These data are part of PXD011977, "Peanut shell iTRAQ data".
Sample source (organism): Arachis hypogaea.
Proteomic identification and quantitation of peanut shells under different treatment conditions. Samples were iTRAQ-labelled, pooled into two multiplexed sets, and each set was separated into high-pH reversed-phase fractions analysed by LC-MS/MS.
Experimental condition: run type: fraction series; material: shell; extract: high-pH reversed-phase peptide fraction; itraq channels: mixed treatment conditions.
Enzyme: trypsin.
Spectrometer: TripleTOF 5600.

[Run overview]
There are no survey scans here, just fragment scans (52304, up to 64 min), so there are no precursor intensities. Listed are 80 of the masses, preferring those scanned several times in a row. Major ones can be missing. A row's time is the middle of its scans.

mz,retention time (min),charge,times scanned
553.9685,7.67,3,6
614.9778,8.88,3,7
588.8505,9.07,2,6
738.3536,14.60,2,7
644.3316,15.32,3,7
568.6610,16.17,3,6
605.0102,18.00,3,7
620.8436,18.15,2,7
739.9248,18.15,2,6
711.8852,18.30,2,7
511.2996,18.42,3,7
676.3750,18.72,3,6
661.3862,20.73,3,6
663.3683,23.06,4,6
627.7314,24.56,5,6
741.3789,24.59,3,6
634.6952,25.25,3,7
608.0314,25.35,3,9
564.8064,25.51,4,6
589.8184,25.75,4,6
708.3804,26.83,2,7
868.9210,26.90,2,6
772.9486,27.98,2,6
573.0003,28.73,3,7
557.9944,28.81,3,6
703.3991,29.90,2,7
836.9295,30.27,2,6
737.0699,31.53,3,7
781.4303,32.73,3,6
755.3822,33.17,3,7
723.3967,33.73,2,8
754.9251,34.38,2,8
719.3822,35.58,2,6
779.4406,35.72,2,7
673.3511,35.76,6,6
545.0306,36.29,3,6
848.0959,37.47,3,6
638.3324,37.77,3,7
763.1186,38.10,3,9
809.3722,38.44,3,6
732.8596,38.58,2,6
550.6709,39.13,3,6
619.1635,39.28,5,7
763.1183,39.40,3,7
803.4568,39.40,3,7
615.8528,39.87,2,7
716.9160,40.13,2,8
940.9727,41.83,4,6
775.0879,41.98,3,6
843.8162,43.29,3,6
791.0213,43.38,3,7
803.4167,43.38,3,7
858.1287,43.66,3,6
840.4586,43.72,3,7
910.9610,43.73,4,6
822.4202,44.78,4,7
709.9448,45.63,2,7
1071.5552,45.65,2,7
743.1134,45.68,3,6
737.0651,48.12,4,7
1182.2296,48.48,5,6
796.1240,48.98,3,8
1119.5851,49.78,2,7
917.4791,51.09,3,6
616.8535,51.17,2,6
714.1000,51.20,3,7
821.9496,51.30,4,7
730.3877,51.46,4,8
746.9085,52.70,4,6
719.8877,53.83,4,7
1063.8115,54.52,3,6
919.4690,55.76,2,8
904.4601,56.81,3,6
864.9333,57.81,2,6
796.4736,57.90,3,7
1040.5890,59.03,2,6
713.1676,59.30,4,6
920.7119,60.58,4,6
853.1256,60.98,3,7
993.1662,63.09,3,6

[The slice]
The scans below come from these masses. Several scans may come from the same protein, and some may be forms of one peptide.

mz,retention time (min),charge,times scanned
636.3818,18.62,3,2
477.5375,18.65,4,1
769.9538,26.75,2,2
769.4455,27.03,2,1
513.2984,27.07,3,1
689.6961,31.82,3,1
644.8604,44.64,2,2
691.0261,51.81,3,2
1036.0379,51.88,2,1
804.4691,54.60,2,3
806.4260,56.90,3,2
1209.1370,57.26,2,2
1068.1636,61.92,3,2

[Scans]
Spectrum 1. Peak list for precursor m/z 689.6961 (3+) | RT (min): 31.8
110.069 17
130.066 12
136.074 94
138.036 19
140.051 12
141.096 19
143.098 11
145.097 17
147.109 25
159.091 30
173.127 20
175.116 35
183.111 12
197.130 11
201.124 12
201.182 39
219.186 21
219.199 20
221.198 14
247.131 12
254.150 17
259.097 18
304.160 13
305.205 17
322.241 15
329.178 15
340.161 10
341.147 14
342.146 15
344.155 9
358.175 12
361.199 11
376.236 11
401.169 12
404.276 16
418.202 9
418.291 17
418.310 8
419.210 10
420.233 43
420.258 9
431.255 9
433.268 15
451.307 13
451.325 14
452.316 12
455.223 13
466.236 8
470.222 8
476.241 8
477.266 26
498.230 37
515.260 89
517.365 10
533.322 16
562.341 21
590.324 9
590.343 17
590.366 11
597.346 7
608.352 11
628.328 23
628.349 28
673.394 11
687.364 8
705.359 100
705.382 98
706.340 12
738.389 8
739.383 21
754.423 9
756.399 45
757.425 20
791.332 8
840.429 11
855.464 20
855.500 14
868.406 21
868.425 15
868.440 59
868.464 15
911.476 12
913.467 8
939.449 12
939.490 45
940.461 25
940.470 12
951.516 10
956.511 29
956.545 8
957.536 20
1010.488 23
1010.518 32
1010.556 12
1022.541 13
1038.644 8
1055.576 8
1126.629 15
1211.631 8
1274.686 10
Best hit: unassigned
Seems to contain ions of: (itraq8)-DGIDYAAVTVQLPGGER/3 at m/z 689.03, with 304.160 y2, 418.202 y4, 515.260 y5, 590.343 b3, 756.399 y7, 855.464 y8, 868.440 b5, 956.511 y9, 1126.629 y11

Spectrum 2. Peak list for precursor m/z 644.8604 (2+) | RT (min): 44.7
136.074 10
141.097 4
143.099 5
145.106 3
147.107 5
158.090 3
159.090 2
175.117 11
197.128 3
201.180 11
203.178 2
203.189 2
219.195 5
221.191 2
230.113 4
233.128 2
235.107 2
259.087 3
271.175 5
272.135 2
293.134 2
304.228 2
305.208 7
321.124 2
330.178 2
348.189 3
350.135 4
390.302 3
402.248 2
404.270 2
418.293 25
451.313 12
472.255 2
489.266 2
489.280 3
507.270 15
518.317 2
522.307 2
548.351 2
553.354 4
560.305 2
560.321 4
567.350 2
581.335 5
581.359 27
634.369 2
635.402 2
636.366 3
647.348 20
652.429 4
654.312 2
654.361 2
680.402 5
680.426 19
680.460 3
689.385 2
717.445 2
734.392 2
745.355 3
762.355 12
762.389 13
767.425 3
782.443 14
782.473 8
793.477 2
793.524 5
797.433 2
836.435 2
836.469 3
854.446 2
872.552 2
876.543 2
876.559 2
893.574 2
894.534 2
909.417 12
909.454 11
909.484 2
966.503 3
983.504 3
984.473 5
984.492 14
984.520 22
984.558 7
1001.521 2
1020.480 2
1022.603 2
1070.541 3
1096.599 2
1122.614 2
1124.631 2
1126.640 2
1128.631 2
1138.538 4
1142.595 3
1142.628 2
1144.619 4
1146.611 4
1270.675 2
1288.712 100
Best hit: (itraq8)-SDFLSFLR
How sure: 90%
Could also be: none close
Fragment annotation: 158.090 y1-NH3, 175.117 y1, 271.175 y2-NH3, 489.266 b2-H2O, 507.270 b2, 522.307 y4, 767.425 b4, 782.443 y6, 836.435 b5-H2O, 854.446 b5, 983.504 b6-H2O, 1001.521 b6, 1096.599 b7-H2O, 1288.712 p

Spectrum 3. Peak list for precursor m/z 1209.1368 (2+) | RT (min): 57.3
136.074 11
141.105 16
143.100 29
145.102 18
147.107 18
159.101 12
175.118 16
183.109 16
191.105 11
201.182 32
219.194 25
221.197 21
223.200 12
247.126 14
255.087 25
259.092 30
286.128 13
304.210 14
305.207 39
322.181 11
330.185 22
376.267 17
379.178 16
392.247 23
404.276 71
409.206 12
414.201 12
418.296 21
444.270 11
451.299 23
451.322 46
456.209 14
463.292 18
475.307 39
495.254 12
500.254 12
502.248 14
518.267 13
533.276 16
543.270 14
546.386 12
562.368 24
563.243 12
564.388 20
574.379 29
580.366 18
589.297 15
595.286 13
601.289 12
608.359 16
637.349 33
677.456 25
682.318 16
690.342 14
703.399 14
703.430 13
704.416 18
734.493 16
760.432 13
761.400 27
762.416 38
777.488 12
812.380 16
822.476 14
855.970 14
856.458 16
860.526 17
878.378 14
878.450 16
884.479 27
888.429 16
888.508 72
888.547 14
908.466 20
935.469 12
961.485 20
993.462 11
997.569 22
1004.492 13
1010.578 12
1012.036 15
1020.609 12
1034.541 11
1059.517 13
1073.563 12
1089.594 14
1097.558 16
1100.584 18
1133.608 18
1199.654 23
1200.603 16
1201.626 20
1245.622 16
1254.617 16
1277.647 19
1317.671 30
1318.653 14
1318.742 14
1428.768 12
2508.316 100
Best hit: (itraq8)-VAVEGQPDTIVQDIENMVR
How sure: 99%
Could also be: none close
Fragment annotation: 175.118 y1, 404.276 b1, 475.307 b2, 502.248 y4-NH3, 543.270 y9-H2O^2, 546.386 a3, 574.379 b3, 703.430 b4, 760.432 b5, 761.400 y6, 888.508 b6, 1004.492 y8, 1100.584 b8, 1200.603 p-NH3^2, 1201.626 b9, 1317.671 y11

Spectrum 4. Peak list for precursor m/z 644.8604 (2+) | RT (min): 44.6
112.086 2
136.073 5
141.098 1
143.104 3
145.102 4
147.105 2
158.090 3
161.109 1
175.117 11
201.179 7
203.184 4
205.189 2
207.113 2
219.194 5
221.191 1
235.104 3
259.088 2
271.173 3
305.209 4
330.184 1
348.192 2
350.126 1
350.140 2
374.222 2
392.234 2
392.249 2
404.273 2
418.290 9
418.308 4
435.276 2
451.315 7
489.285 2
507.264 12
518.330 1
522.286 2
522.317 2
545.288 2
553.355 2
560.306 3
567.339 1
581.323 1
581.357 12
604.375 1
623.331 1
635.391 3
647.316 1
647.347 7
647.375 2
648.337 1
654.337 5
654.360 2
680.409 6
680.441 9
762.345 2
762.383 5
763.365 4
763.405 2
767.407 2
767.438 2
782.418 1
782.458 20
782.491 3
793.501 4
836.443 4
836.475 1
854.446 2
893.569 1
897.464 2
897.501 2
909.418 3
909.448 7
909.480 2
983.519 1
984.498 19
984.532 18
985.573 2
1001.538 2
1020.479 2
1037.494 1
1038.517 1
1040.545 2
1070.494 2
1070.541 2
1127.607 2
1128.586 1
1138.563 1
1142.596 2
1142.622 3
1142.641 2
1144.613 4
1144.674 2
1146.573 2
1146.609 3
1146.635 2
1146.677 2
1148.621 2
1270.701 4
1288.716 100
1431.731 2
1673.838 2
Same precursor as scan 2 and at about the same time. Recurring here: scan 2's b2, b4, b5, b6, y1 and y6.
Best hit: (itraq8)-SDFLSFLR
How sure: 99%
Could also be: none close
Fragment annotation: 158.090 y1-NH3, 175.117 y1, 271.173 y2-NH3, 392.249 b1, 435.276 y3, 507.264 b2, 635.391 y5, 654.337 b3, 767.438 b4, 782.458 y6, 836.443 b5-H2O, 854.446 b5, 983.519 b6-H2O, 1001.538 b6

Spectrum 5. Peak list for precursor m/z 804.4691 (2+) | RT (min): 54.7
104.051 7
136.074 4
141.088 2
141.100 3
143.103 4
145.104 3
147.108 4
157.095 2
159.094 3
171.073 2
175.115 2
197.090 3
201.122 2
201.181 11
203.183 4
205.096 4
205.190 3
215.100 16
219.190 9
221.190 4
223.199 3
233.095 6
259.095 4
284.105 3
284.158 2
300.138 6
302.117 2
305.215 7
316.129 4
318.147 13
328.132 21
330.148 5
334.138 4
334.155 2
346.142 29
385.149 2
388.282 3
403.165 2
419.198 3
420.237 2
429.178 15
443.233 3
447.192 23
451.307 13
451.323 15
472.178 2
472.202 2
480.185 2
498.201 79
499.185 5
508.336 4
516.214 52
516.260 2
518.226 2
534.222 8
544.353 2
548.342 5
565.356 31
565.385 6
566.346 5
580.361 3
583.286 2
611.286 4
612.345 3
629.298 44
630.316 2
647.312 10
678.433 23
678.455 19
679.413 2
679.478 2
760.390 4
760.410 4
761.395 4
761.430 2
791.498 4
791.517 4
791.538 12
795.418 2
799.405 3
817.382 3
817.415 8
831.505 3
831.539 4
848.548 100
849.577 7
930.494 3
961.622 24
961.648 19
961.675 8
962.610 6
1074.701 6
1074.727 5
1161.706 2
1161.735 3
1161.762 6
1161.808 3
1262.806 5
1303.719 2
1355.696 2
Best hit: (ac)-ATMTSLIGLINK(itraq8)
How sure: 99%
Could also be: none close
Fragment annotation: 104.051 immonium M, 197.090 b2-H2O, 215.100 b2, 233.095 internal TM, 305.215 whole tag, 318.147 a3, 328.132 b3-H2O, 346.142 b3, 419.198 a4, 429.178 b4-H2O, 447.192 b4, 451.323 y1, 516.214 b5-H2O, 534.222 b5, 548.342 y2-NH3, 565.356 y2, 629.298 b6-H2O, 647.312 b6, 678.455 y3, 760.390 b7, 791.538 y4, 799.405 b8-H2O, 817.415 b8, 831.539 y5-NH3, 848.548 y5, 930.494 b9, 961.622 y6, 1074.727 y7, 1161.762 y8, 1262.806 y9

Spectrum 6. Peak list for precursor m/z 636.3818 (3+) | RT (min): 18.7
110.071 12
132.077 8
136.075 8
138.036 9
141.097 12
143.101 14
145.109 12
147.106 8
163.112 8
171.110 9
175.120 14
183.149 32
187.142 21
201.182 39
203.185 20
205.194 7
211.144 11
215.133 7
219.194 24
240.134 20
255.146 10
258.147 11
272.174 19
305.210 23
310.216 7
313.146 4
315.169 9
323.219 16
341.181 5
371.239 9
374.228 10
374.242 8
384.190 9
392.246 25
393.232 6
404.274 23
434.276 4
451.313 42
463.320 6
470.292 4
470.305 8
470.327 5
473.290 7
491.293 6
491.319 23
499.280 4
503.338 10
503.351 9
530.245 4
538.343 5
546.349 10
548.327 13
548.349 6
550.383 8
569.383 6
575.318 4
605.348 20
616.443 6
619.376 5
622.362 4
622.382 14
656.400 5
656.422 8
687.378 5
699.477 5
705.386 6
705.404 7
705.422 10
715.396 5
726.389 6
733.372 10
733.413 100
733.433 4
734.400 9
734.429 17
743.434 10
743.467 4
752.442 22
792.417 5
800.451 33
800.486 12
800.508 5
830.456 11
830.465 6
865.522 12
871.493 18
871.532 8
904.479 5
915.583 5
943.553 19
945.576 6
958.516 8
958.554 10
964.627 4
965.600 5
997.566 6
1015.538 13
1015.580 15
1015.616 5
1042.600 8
Best hit: (itraq8)-SVGGQPIVIDSVK(itraq8)
How sure: 99%
Could also be: none close
Fragment annotation: 305.210 whole tag, 392.246 b1, 451.313 y1, 463.320 a2, 491.319 b2, 548.327 b3, 550.383 y2, 605.348 b4, 715.396 b5-H2O, 733.413 b5, 734.429 y4-H2O, 752.442 y4, 830.465 b6, 865.522 y5, 943.553 b7, 1042.600 b8

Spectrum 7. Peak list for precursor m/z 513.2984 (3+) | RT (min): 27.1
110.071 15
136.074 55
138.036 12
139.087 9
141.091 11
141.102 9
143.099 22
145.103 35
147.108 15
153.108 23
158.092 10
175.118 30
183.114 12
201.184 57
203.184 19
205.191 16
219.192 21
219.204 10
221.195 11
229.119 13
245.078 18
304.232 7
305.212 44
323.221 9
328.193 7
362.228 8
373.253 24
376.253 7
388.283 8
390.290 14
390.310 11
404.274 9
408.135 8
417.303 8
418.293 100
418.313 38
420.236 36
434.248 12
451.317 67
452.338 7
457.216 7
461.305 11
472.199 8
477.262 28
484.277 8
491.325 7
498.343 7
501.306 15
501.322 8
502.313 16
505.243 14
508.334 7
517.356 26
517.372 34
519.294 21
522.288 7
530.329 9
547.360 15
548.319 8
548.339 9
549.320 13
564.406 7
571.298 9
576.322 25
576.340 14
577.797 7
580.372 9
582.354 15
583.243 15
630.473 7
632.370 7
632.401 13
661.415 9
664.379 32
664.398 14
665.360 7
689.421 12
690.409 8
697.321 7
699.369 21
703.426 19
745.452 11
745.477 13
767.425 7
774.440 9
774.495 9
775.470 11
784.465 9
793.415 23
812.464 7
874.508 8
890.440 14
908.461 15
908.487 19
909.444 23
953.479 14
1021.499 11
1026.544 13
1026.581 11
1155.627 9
Best hit: (itraq8)-IVLDEYQVVR
How sure: 99%
Could also be: none close
Fragment annotation: 136.074 immonium Y, 158.092 y1-NH3, 175.118 y1, 305.212 whole tag, 373.253 y3, 418.293 b1, 501.322 y4, 517.372 b2, 664.379 y5, 745.477 b4, 793.415 y6, 874.508 b5, 890.440 y7-H2O, 908.461 y7

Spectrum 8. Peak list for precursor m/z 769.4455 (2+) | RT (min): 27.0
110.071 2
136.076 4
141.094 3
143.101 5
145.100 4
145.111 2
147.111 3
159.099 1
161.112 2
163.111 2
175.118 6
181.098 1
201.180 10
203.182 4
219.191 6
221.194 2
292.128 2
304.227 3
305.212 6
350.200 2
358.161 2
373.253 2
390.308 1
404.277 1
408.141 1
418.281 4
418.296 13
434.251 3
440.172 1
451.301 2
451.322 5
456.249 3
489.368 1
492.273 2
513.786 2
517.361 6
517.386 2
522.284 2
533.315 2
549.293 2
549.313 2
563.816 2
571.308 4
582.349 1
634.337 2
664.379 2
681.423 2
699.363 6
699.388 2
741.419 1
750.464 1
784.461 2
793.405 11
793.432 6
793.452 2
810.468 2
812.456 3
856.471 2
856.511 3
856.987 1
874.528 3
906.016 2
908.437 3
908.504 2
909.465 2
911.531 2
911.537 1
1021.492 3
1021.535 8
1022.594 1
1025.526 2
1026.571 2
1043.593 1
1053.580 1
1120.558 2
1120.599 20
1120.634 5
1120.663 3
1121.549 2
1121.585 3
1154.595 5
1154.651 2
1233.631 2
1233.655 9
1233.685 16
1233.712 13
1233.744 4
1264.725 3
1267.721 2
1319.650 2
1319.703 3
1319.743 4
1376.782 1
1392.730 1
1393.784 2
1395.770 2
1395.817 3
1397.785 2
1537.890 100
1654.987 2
The same neutral mass as scan 7, at another charge and at about the same time. The peaks in common include that scan's b1, b2, b5, y1, y3, y5 and y6.
Best hit: (itraq8)-IVLDEYQVVR
How sure: 99%
Could also be: none close
Fragment annotation: 136.076 immonium Y, 175.118 y1, 305.212 whole tag, 373.253 y3, 390.308 a1, 418.296 b1, 489.368 a2, 517.361 b2, 664.379 y5, 793.432 y6, 856.511 b5-H2O, 874.528 b5, 908.437 y7, 1021.535 y8, 1120.599 y9, 1264.725 b8, 1537.890 p

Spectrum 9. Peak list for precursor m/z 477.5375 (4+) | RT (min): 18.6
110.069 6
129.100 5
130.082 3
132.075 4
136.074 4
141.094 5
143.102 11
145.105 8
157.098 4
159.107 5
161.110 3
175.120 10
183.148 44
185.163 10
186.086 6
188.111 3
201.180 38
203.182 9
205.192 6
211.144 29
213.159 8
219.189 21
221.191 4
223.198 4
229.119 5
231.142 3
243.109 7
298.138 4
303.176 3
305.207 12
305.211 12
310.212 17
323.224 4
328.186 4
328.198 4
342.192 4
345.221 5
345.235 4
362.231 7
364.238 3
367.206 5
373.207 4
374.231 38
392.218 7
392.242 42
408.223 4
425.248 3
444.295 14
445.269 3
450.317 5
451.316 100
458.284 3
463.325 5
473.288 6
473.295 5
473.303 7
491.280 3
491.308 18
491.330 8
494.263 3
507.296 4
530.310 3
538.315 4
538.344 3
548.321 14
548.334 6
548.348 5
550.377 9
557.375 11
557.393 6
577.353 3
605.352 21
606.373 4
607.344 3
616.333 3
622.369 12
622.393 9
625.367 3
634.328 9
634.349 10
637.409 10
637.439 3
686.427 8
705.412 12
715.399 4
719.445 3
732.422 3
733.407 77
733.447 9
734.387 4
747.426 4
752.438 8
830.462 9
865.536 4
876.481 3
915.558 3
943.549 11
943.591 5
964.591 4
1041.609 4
The same neutral mass as scan 6, in a different charge state and at about the same time. Shared peaks include scan 6's b4, b5, b6, b7, y1, y2, y4 and y5.
Best hit: (itraq8)-SVGGQPIVIDSVK(itraq8)
How sure: 99%
Could also be: none close
Fragment annotation: 243.109 internal GGQ, 305.211 whole tag, 310.212 y3-H2O^2, 328.186 internal VID, 392.242 b1, 451.316 y1, 463.325 a2, 473.288 p-NH3^4, 473.303 b2-H2O, 491.308 b2, 530.310 b3-H2O, 548.334 b3, 550.377 y2, 577.353 a4, 605.352 b4, 637.409 y3, 705.412 a5, 715.399 b5-H2O, 733.407 b5, 752.438 y4, 830.462 b6, 865.536 y5, 943.549 b7, 964.591 y6

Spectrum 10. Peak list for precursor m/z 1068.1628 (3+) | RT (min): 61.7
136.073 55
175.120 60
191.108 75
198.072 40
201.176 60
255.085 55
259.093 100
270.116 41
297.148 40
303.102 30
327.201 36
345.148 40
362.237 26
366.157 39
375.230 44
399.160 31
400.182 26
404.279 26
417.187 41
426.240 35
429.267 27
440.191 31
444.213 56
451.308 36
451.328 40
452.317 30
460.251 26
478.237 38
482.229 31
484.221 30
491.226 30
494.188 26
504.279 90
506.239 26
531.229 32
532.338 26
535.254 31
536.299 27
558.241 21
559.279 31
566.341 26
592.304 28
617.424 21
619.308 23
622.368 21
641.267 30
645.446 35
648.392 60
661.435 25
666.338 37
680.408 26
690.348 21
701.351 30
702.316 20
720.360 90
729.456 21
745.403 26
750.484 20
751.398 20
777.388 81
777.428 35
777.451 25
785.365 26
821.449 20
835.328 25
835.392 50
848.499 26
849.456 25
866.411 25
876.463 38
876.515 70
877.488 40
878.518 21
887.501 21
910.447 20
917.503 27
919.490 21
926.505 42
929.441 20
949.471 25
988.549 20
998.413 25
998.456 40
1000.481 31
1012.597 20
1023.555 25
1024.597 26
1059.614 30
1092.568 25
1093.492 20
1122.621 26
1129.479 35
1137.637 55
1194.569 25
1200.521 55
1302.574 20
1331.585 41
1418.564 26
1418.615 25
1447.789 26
Best hit: not identified

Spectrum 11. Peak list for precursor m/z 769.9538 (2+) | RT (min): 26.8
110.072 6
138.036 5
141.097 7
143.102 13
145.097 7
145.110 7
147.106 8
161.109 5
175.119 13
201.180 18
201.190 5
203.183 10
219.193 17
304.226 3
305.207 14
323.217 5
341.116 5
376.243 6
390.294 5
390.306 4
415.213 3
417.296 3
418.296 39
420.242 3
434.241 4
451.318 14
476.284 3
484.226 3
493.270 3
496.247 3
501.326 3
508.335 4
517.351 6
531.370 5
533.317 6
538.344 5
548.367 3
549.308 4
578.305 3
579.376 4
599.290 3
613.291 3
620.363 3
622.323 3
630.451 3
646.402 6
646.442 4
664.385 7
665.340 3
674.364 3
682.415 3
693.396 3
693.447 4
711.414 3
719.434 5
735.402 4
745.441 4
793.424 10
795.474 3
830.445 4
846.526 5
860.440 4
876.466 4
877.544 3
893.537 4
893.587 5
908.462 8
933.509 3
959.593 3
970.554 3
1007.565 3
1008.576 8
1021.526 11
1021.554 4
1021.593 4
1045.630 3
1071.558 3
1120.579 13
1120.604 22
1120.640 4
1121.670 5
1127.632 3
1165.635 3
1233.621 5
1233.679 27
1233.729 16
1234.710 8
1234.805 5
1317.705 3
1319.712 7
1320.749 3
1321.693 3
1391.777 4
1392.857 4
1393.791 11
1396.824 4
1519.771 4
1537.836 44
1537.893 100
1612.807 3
Best hit: (itraq8)-IVLDEYQVVR isolated at M+1
How sure: 99%
Could also be: none close
Fragment annotation: 175.119 y1, 390.306 a1, 418.296 b1, 630.451 b3, 664.385 y5, 793.424 y6, 908.462 y7, 1021.526 y8, 1120.604 y9, 1165.635 b7, 1537.893 p

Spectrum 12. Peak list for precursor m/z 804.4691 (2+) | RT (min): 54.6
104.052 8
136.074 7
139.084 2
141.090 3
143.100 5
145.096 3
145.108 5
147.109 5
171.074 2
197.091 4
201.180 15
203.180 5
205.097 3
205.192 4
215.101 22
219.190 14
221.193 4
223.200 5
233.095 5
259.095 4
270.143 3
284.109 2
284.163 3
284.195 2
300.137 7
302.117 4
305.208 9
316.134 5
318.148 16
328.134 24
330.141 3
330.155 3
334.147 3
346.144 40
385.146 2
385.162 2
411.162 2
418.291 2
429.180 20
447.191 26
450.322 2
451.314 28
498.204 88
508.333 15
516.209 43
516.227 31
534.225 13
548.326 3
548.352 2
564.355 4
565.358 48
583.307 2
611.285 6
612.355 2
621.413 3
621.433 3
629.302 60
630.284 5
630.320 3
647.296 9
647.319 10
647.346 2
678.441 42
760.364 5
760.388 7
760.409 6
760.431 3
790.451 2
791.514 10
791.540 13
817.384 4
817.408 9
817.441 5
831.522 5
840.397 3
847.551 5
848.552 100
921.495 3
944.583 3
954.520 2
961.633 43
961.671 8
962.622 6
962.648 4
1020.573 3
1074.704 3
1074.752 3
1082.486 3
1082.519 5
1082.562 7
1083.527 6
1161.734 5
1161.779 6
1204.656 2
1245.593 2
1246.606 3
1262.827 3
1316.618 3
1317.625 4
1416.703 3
The same precursor as scan 5 and at about the same time. The peaks in common include that scan's b8, y1, y2, y3, y4, y5, y6 and y7.
Best hit: (ac)-ATMTSLIGLINK(itraq8)
How sure: 99%
Could also be: none close
Fragment annotation: 104.052 immonium M, 197.091 b2-H2O, 205.097 internal TM-CO, 215.101 b2, 233.095 internal TM, 284.195 internal LIG, 318.148 a3, 328.134 b3-H2O, 346.144 b3, 429.180 b4-H2O, 447.191 b4, 451.314 y1, 516.209 b5-H2O, 534.225 b5, 548.326 y2-NH3, 565.358 y2, 629.302 b6-H2O, 647.296 b6, 678.441 y3, 760.388 b7, 791.540 y4, 817.408 b8, 831.522 y5-NH3, 848.552 y5, 961.633 y6, 1074.704 y7, 1161.734 y8

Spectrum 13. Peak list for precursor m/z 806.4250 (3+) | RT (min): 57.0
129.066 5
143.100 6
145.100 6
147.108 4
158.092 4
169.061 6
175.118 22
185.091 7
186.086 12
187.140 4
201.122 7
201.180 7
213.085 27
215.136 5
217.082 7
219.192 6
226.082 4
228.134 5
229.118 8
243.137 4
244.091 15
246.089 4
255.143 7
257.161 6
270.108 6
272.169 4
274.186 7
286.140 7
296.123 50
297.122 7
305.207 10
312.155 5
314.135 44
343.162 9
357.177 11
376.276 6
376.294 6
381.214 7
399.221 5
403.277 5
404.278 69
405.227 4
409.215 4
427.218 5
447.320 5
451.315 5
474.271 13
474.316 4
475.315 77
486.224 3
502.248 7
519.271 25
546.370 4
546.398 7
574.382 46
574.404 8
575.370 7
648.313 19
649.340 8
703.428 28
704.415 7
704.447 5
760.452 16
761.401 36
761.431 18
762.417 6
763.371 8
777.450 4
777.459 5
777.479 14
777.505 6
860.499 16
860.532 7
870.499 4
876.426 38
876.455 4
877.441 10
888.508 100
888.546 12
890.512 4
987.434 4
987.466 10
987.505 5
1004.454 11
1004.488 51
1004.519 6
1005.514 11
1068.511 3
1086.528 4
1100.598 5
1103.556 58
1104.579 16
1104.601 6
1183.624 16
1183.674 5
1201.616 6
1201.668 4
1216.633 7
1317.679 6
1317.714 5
The same neutral mass as scan 3, in a different charge state and at about the same time. Shared peaks include scan 3's b4, b6, b8, b9, y1, y6, y8 and y11.
Best hit: (itraq8)-VAVEGQPDTIVQDIENMVR
How sure: 99%
Could also be: none close
Fragment annotation: 158.092 y1-NH3, 175.118 y1, 185.091 internal PD-CO, 186.086 internal GQ, 201.122 internal VE-CO, 213.085 internal PD, 217.082 internal DT, 228.134 internal VQ, 229.118 internal VE, 244.091 internal QD, 246.089 internal NM, 257.161 y2-NH3, 274.186 y2, 286.140 internal VEG, 296.123 internal PDT-H2O, 314.135 internal PDT, 343.162 internal VQD, 357.177 internal QDI, 404.278 b1, 405.227 y3, 427.218 internal PDTI, 447.320 a2, 475.315 b2, 502.248 y4-NH3, 519.271 y4, 546.398 a3, 574.382 b3, 648.313 y5, 703.428 b4, 760.452 b5, 761.401 y6, 870.499 b6-H2O, 876.426 y7, 888.508 b6, 987.466 y8-NH3, 1004.488 y8, 1086.528 y9-NH3, 1100.598 b8, 1103.556 y9, 1183.624 b9-H2O, 1201.616 b9, 1216.633 y10, 1317.679 y11

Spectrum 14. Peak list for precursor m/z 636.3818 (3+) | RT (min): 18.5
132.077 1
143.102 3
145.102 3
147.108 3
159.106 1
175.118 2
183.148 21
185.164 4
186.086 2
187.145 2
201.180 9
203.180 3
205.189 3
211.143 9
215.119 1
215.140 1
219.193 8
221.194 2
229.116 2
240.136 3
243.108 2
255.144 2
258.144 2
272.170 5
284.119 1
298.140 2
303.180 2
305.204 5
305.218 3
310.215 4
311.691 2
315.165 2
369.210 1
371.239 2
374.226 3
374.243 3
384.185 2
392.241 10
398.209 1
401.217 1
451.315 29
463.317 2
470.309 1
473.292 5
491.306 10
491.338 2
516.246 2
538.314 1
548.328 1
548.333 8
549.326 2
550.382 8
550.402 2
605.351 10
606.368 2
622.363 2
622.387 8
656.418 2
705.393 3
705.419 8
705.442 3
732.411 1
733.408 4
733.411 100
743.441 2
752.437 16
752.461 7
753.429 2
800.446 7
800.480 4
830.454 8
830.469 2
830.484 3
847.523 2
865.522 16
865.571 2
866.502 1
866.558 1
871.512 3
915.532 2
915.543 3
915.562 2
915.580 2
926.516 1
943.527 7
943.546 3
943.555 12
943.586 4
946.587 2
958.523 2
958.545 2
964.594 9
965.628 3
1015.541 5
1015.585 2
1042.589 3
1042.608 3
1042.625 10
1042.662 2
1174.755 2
The same precursor as scan 6 and at about the same time. Shared peaks include that scan's b4, b5, b6, b7, y1, y2, y4 and y5.
Best hit: (itraq8)-SVGGQPIVIDSVK(itraq8)
How sure: 99%
Could also be: none close
Fragment annotation: 183.148 internal PI-CO, 186.086 internal GQ, 211.143 internal PI, 229.116 internal ID, 243.108 internal GGQ, 392.241 b1, 451.315 y1, 463.317 a2, 473.292 b2-H2O, 491.306 b2, 548.333 b3, 550.382 y2, 605.351 b4, 705.419 a5, 733.411 b5, 752.437 y4, 830.469 b6, 847.523 y5-H2O, 865.522 y5, 926.516 b7-NH3, 943.555 b7, 946.587 y6-H2O, 964.594 y6, 1042.625 b8, 1174.755 y8

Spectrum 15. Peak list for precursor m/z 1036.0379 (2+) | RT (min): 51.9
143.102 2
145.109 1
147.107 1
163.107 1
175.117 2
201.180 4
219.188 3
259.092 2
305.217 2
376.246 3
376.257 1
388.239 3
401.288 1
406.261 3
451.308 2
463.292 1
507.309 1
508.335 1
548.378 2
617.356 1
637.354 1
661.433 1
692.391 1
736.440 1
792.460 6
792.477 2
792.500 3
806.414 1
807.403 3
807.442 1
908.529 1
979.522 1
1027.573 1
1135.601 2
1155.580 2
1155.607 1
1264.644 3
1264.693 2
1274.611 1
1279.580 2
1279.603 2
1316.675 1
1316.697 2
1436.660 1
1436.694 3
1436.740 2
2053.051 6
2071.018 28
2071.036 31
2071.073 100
Best hit: (itraq8)-TTQGDEVEDMFILLR
How sure: 90%
Could also be: none close
Fragment annotation: 175.117 y1, 401.288 y3, 406.261 b1, 507.309 b2, 617.356 b3-H2O, 661.433 y5, 692.391 b4, 792.477 y6, 807.403 b5, 1135.601 y9, 1264.644 y10, 1279.603 b9, 1436.694 y12

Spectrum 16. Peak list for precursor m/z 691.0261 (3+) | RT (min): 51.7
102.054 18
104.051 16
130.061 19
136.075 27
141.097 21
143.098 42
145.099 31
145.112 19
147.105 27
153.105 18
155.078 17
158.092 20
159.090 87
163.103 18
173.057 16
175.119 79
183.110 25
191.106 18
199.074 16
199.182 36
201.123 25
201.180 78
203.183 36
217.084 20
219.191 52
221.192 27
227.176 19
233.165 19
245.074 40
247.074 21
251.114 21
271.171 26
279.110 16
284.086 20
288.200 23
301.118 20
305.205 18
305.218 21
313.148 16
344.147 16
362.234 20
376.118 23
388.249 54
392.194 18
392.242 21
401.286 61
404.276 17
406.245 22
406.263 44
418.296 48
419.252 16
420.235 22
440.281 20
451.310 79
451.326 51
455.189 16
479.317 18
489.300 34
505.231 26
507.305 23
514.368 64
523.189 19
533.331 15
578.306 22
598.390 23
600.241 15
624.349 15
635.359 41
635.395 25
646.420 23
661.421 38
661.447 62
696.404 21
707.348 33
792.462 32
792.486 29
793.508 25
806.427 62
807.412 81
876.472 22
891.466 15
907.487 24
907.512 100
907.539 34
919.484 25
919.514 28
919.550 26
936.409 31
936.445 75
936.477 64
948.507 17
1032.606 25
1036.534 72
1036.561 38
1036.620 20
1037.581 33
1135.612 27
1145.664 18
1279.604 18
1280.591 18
The same neutral mass as scan 15, in a different charge state and at about the same time. Shared peaks include that scan's b2, b5, b9, y1, y3, y5, y6 and y9.
Best hit: (itraq8)-TTQGDEVEDMFILLR
How sure: 99%
Could also be: none close
Fragment annotation: 102.054 immonium E, 104.051 immonium M, 158.092 y1-NH3, 175.119 y1, 288.200 y2, 376.118 internal EDM, 401.286 y3, 406.263 b1, 479.317 a2, 489.300 b2-H2O, 507.305 b2, 514.368 y4, 635.359 b3, 661.447 y5, 792.486 y6, 807.412 b5, 907.512 y7, 936.445 b6, 1036.561 y8, 1135.612 y9, 1279.604 b9

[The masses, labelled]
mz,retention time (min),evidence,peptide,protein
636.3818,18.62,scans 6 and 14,(itraq8)-SVGGQPIVIDSVK(itraq8),"glutamate-1-semialdehyde 2,1-aminomutase (A0A445E3R9)"
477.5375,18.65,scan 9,(itraq8)-SVGGQPIVIDSVK(itraq8),"glutamate-1-semialdehyde 2,1-aminomutase (A0A445E3R9)"
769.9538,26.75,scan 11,(itraq8)-IVLDEYQVVR isolated at M+1,Diphthine--ammonia ligase (A0A445CSF3)
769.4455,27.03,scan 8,(itraq8)-IVLDEYQVVR,Diphthine--ammonia ligase (A0A445CSF3)
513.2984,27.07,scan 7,(itraq8)-IVLDEYQVVR,Diphthine--ammonia ligase (A0A445CSF3)
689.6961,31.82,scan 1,unlabelled,-
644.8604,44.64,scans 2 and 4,(itraq8)-SDFLSFLR,"glutamate-1-semialdehyde 2,1-aminomutase (A0A445E3R9)"
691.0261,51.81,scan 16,(itraq8)-TTQGDEVEDMFILLR,Diphthine--ammonia ligase (A0A445CSF3)
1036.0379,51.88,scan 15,(itraq8)-TTQGDEVEDMFILLR,Diphthine--ammonia ligase (A0A445CSF3)
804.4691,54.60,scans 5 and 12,(ac)-ATMTSLIGLINK(itraq8),Dynamin-related protein 1C (A0A444ZU90)
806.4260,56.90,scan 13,(itraq8)-VAVEGQPDTIVQDIENMVR,Dynamin-related protein 1C (A0A444ZU90)
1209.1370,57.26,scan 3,(itraq8)-VAVEGQPDTIVQDIENMVR,Dynamin-related protein 1C (A0A444ZU90)
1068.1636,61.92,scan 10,unlabelled,-

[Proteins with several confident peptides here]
- Scans 2, 4, 6, 9 and 14: 2 peptides of glutamate-1-semialdehyde 2,1-aminomutase (Ahy_A03g016588, A0A445E3R9). These scans cover residues 71-83 and 260-267 of its 468 residues.
- Scans 3, 5, 12 and 13: 2 peptides of Dynamin-related protein 1C (Ahy_B03g062456, A0A444ZU90). These scans cover residues 2-13 and 149-167 of its 625 residues.
- Scans 7, 8, 11, 15 and 16: 2 peptides of Diphthine--ammonia ligase (Ahy_A06g029093, A0A445CSF3). These scans cover residues 75-89 and 209-218 of its 758 residues.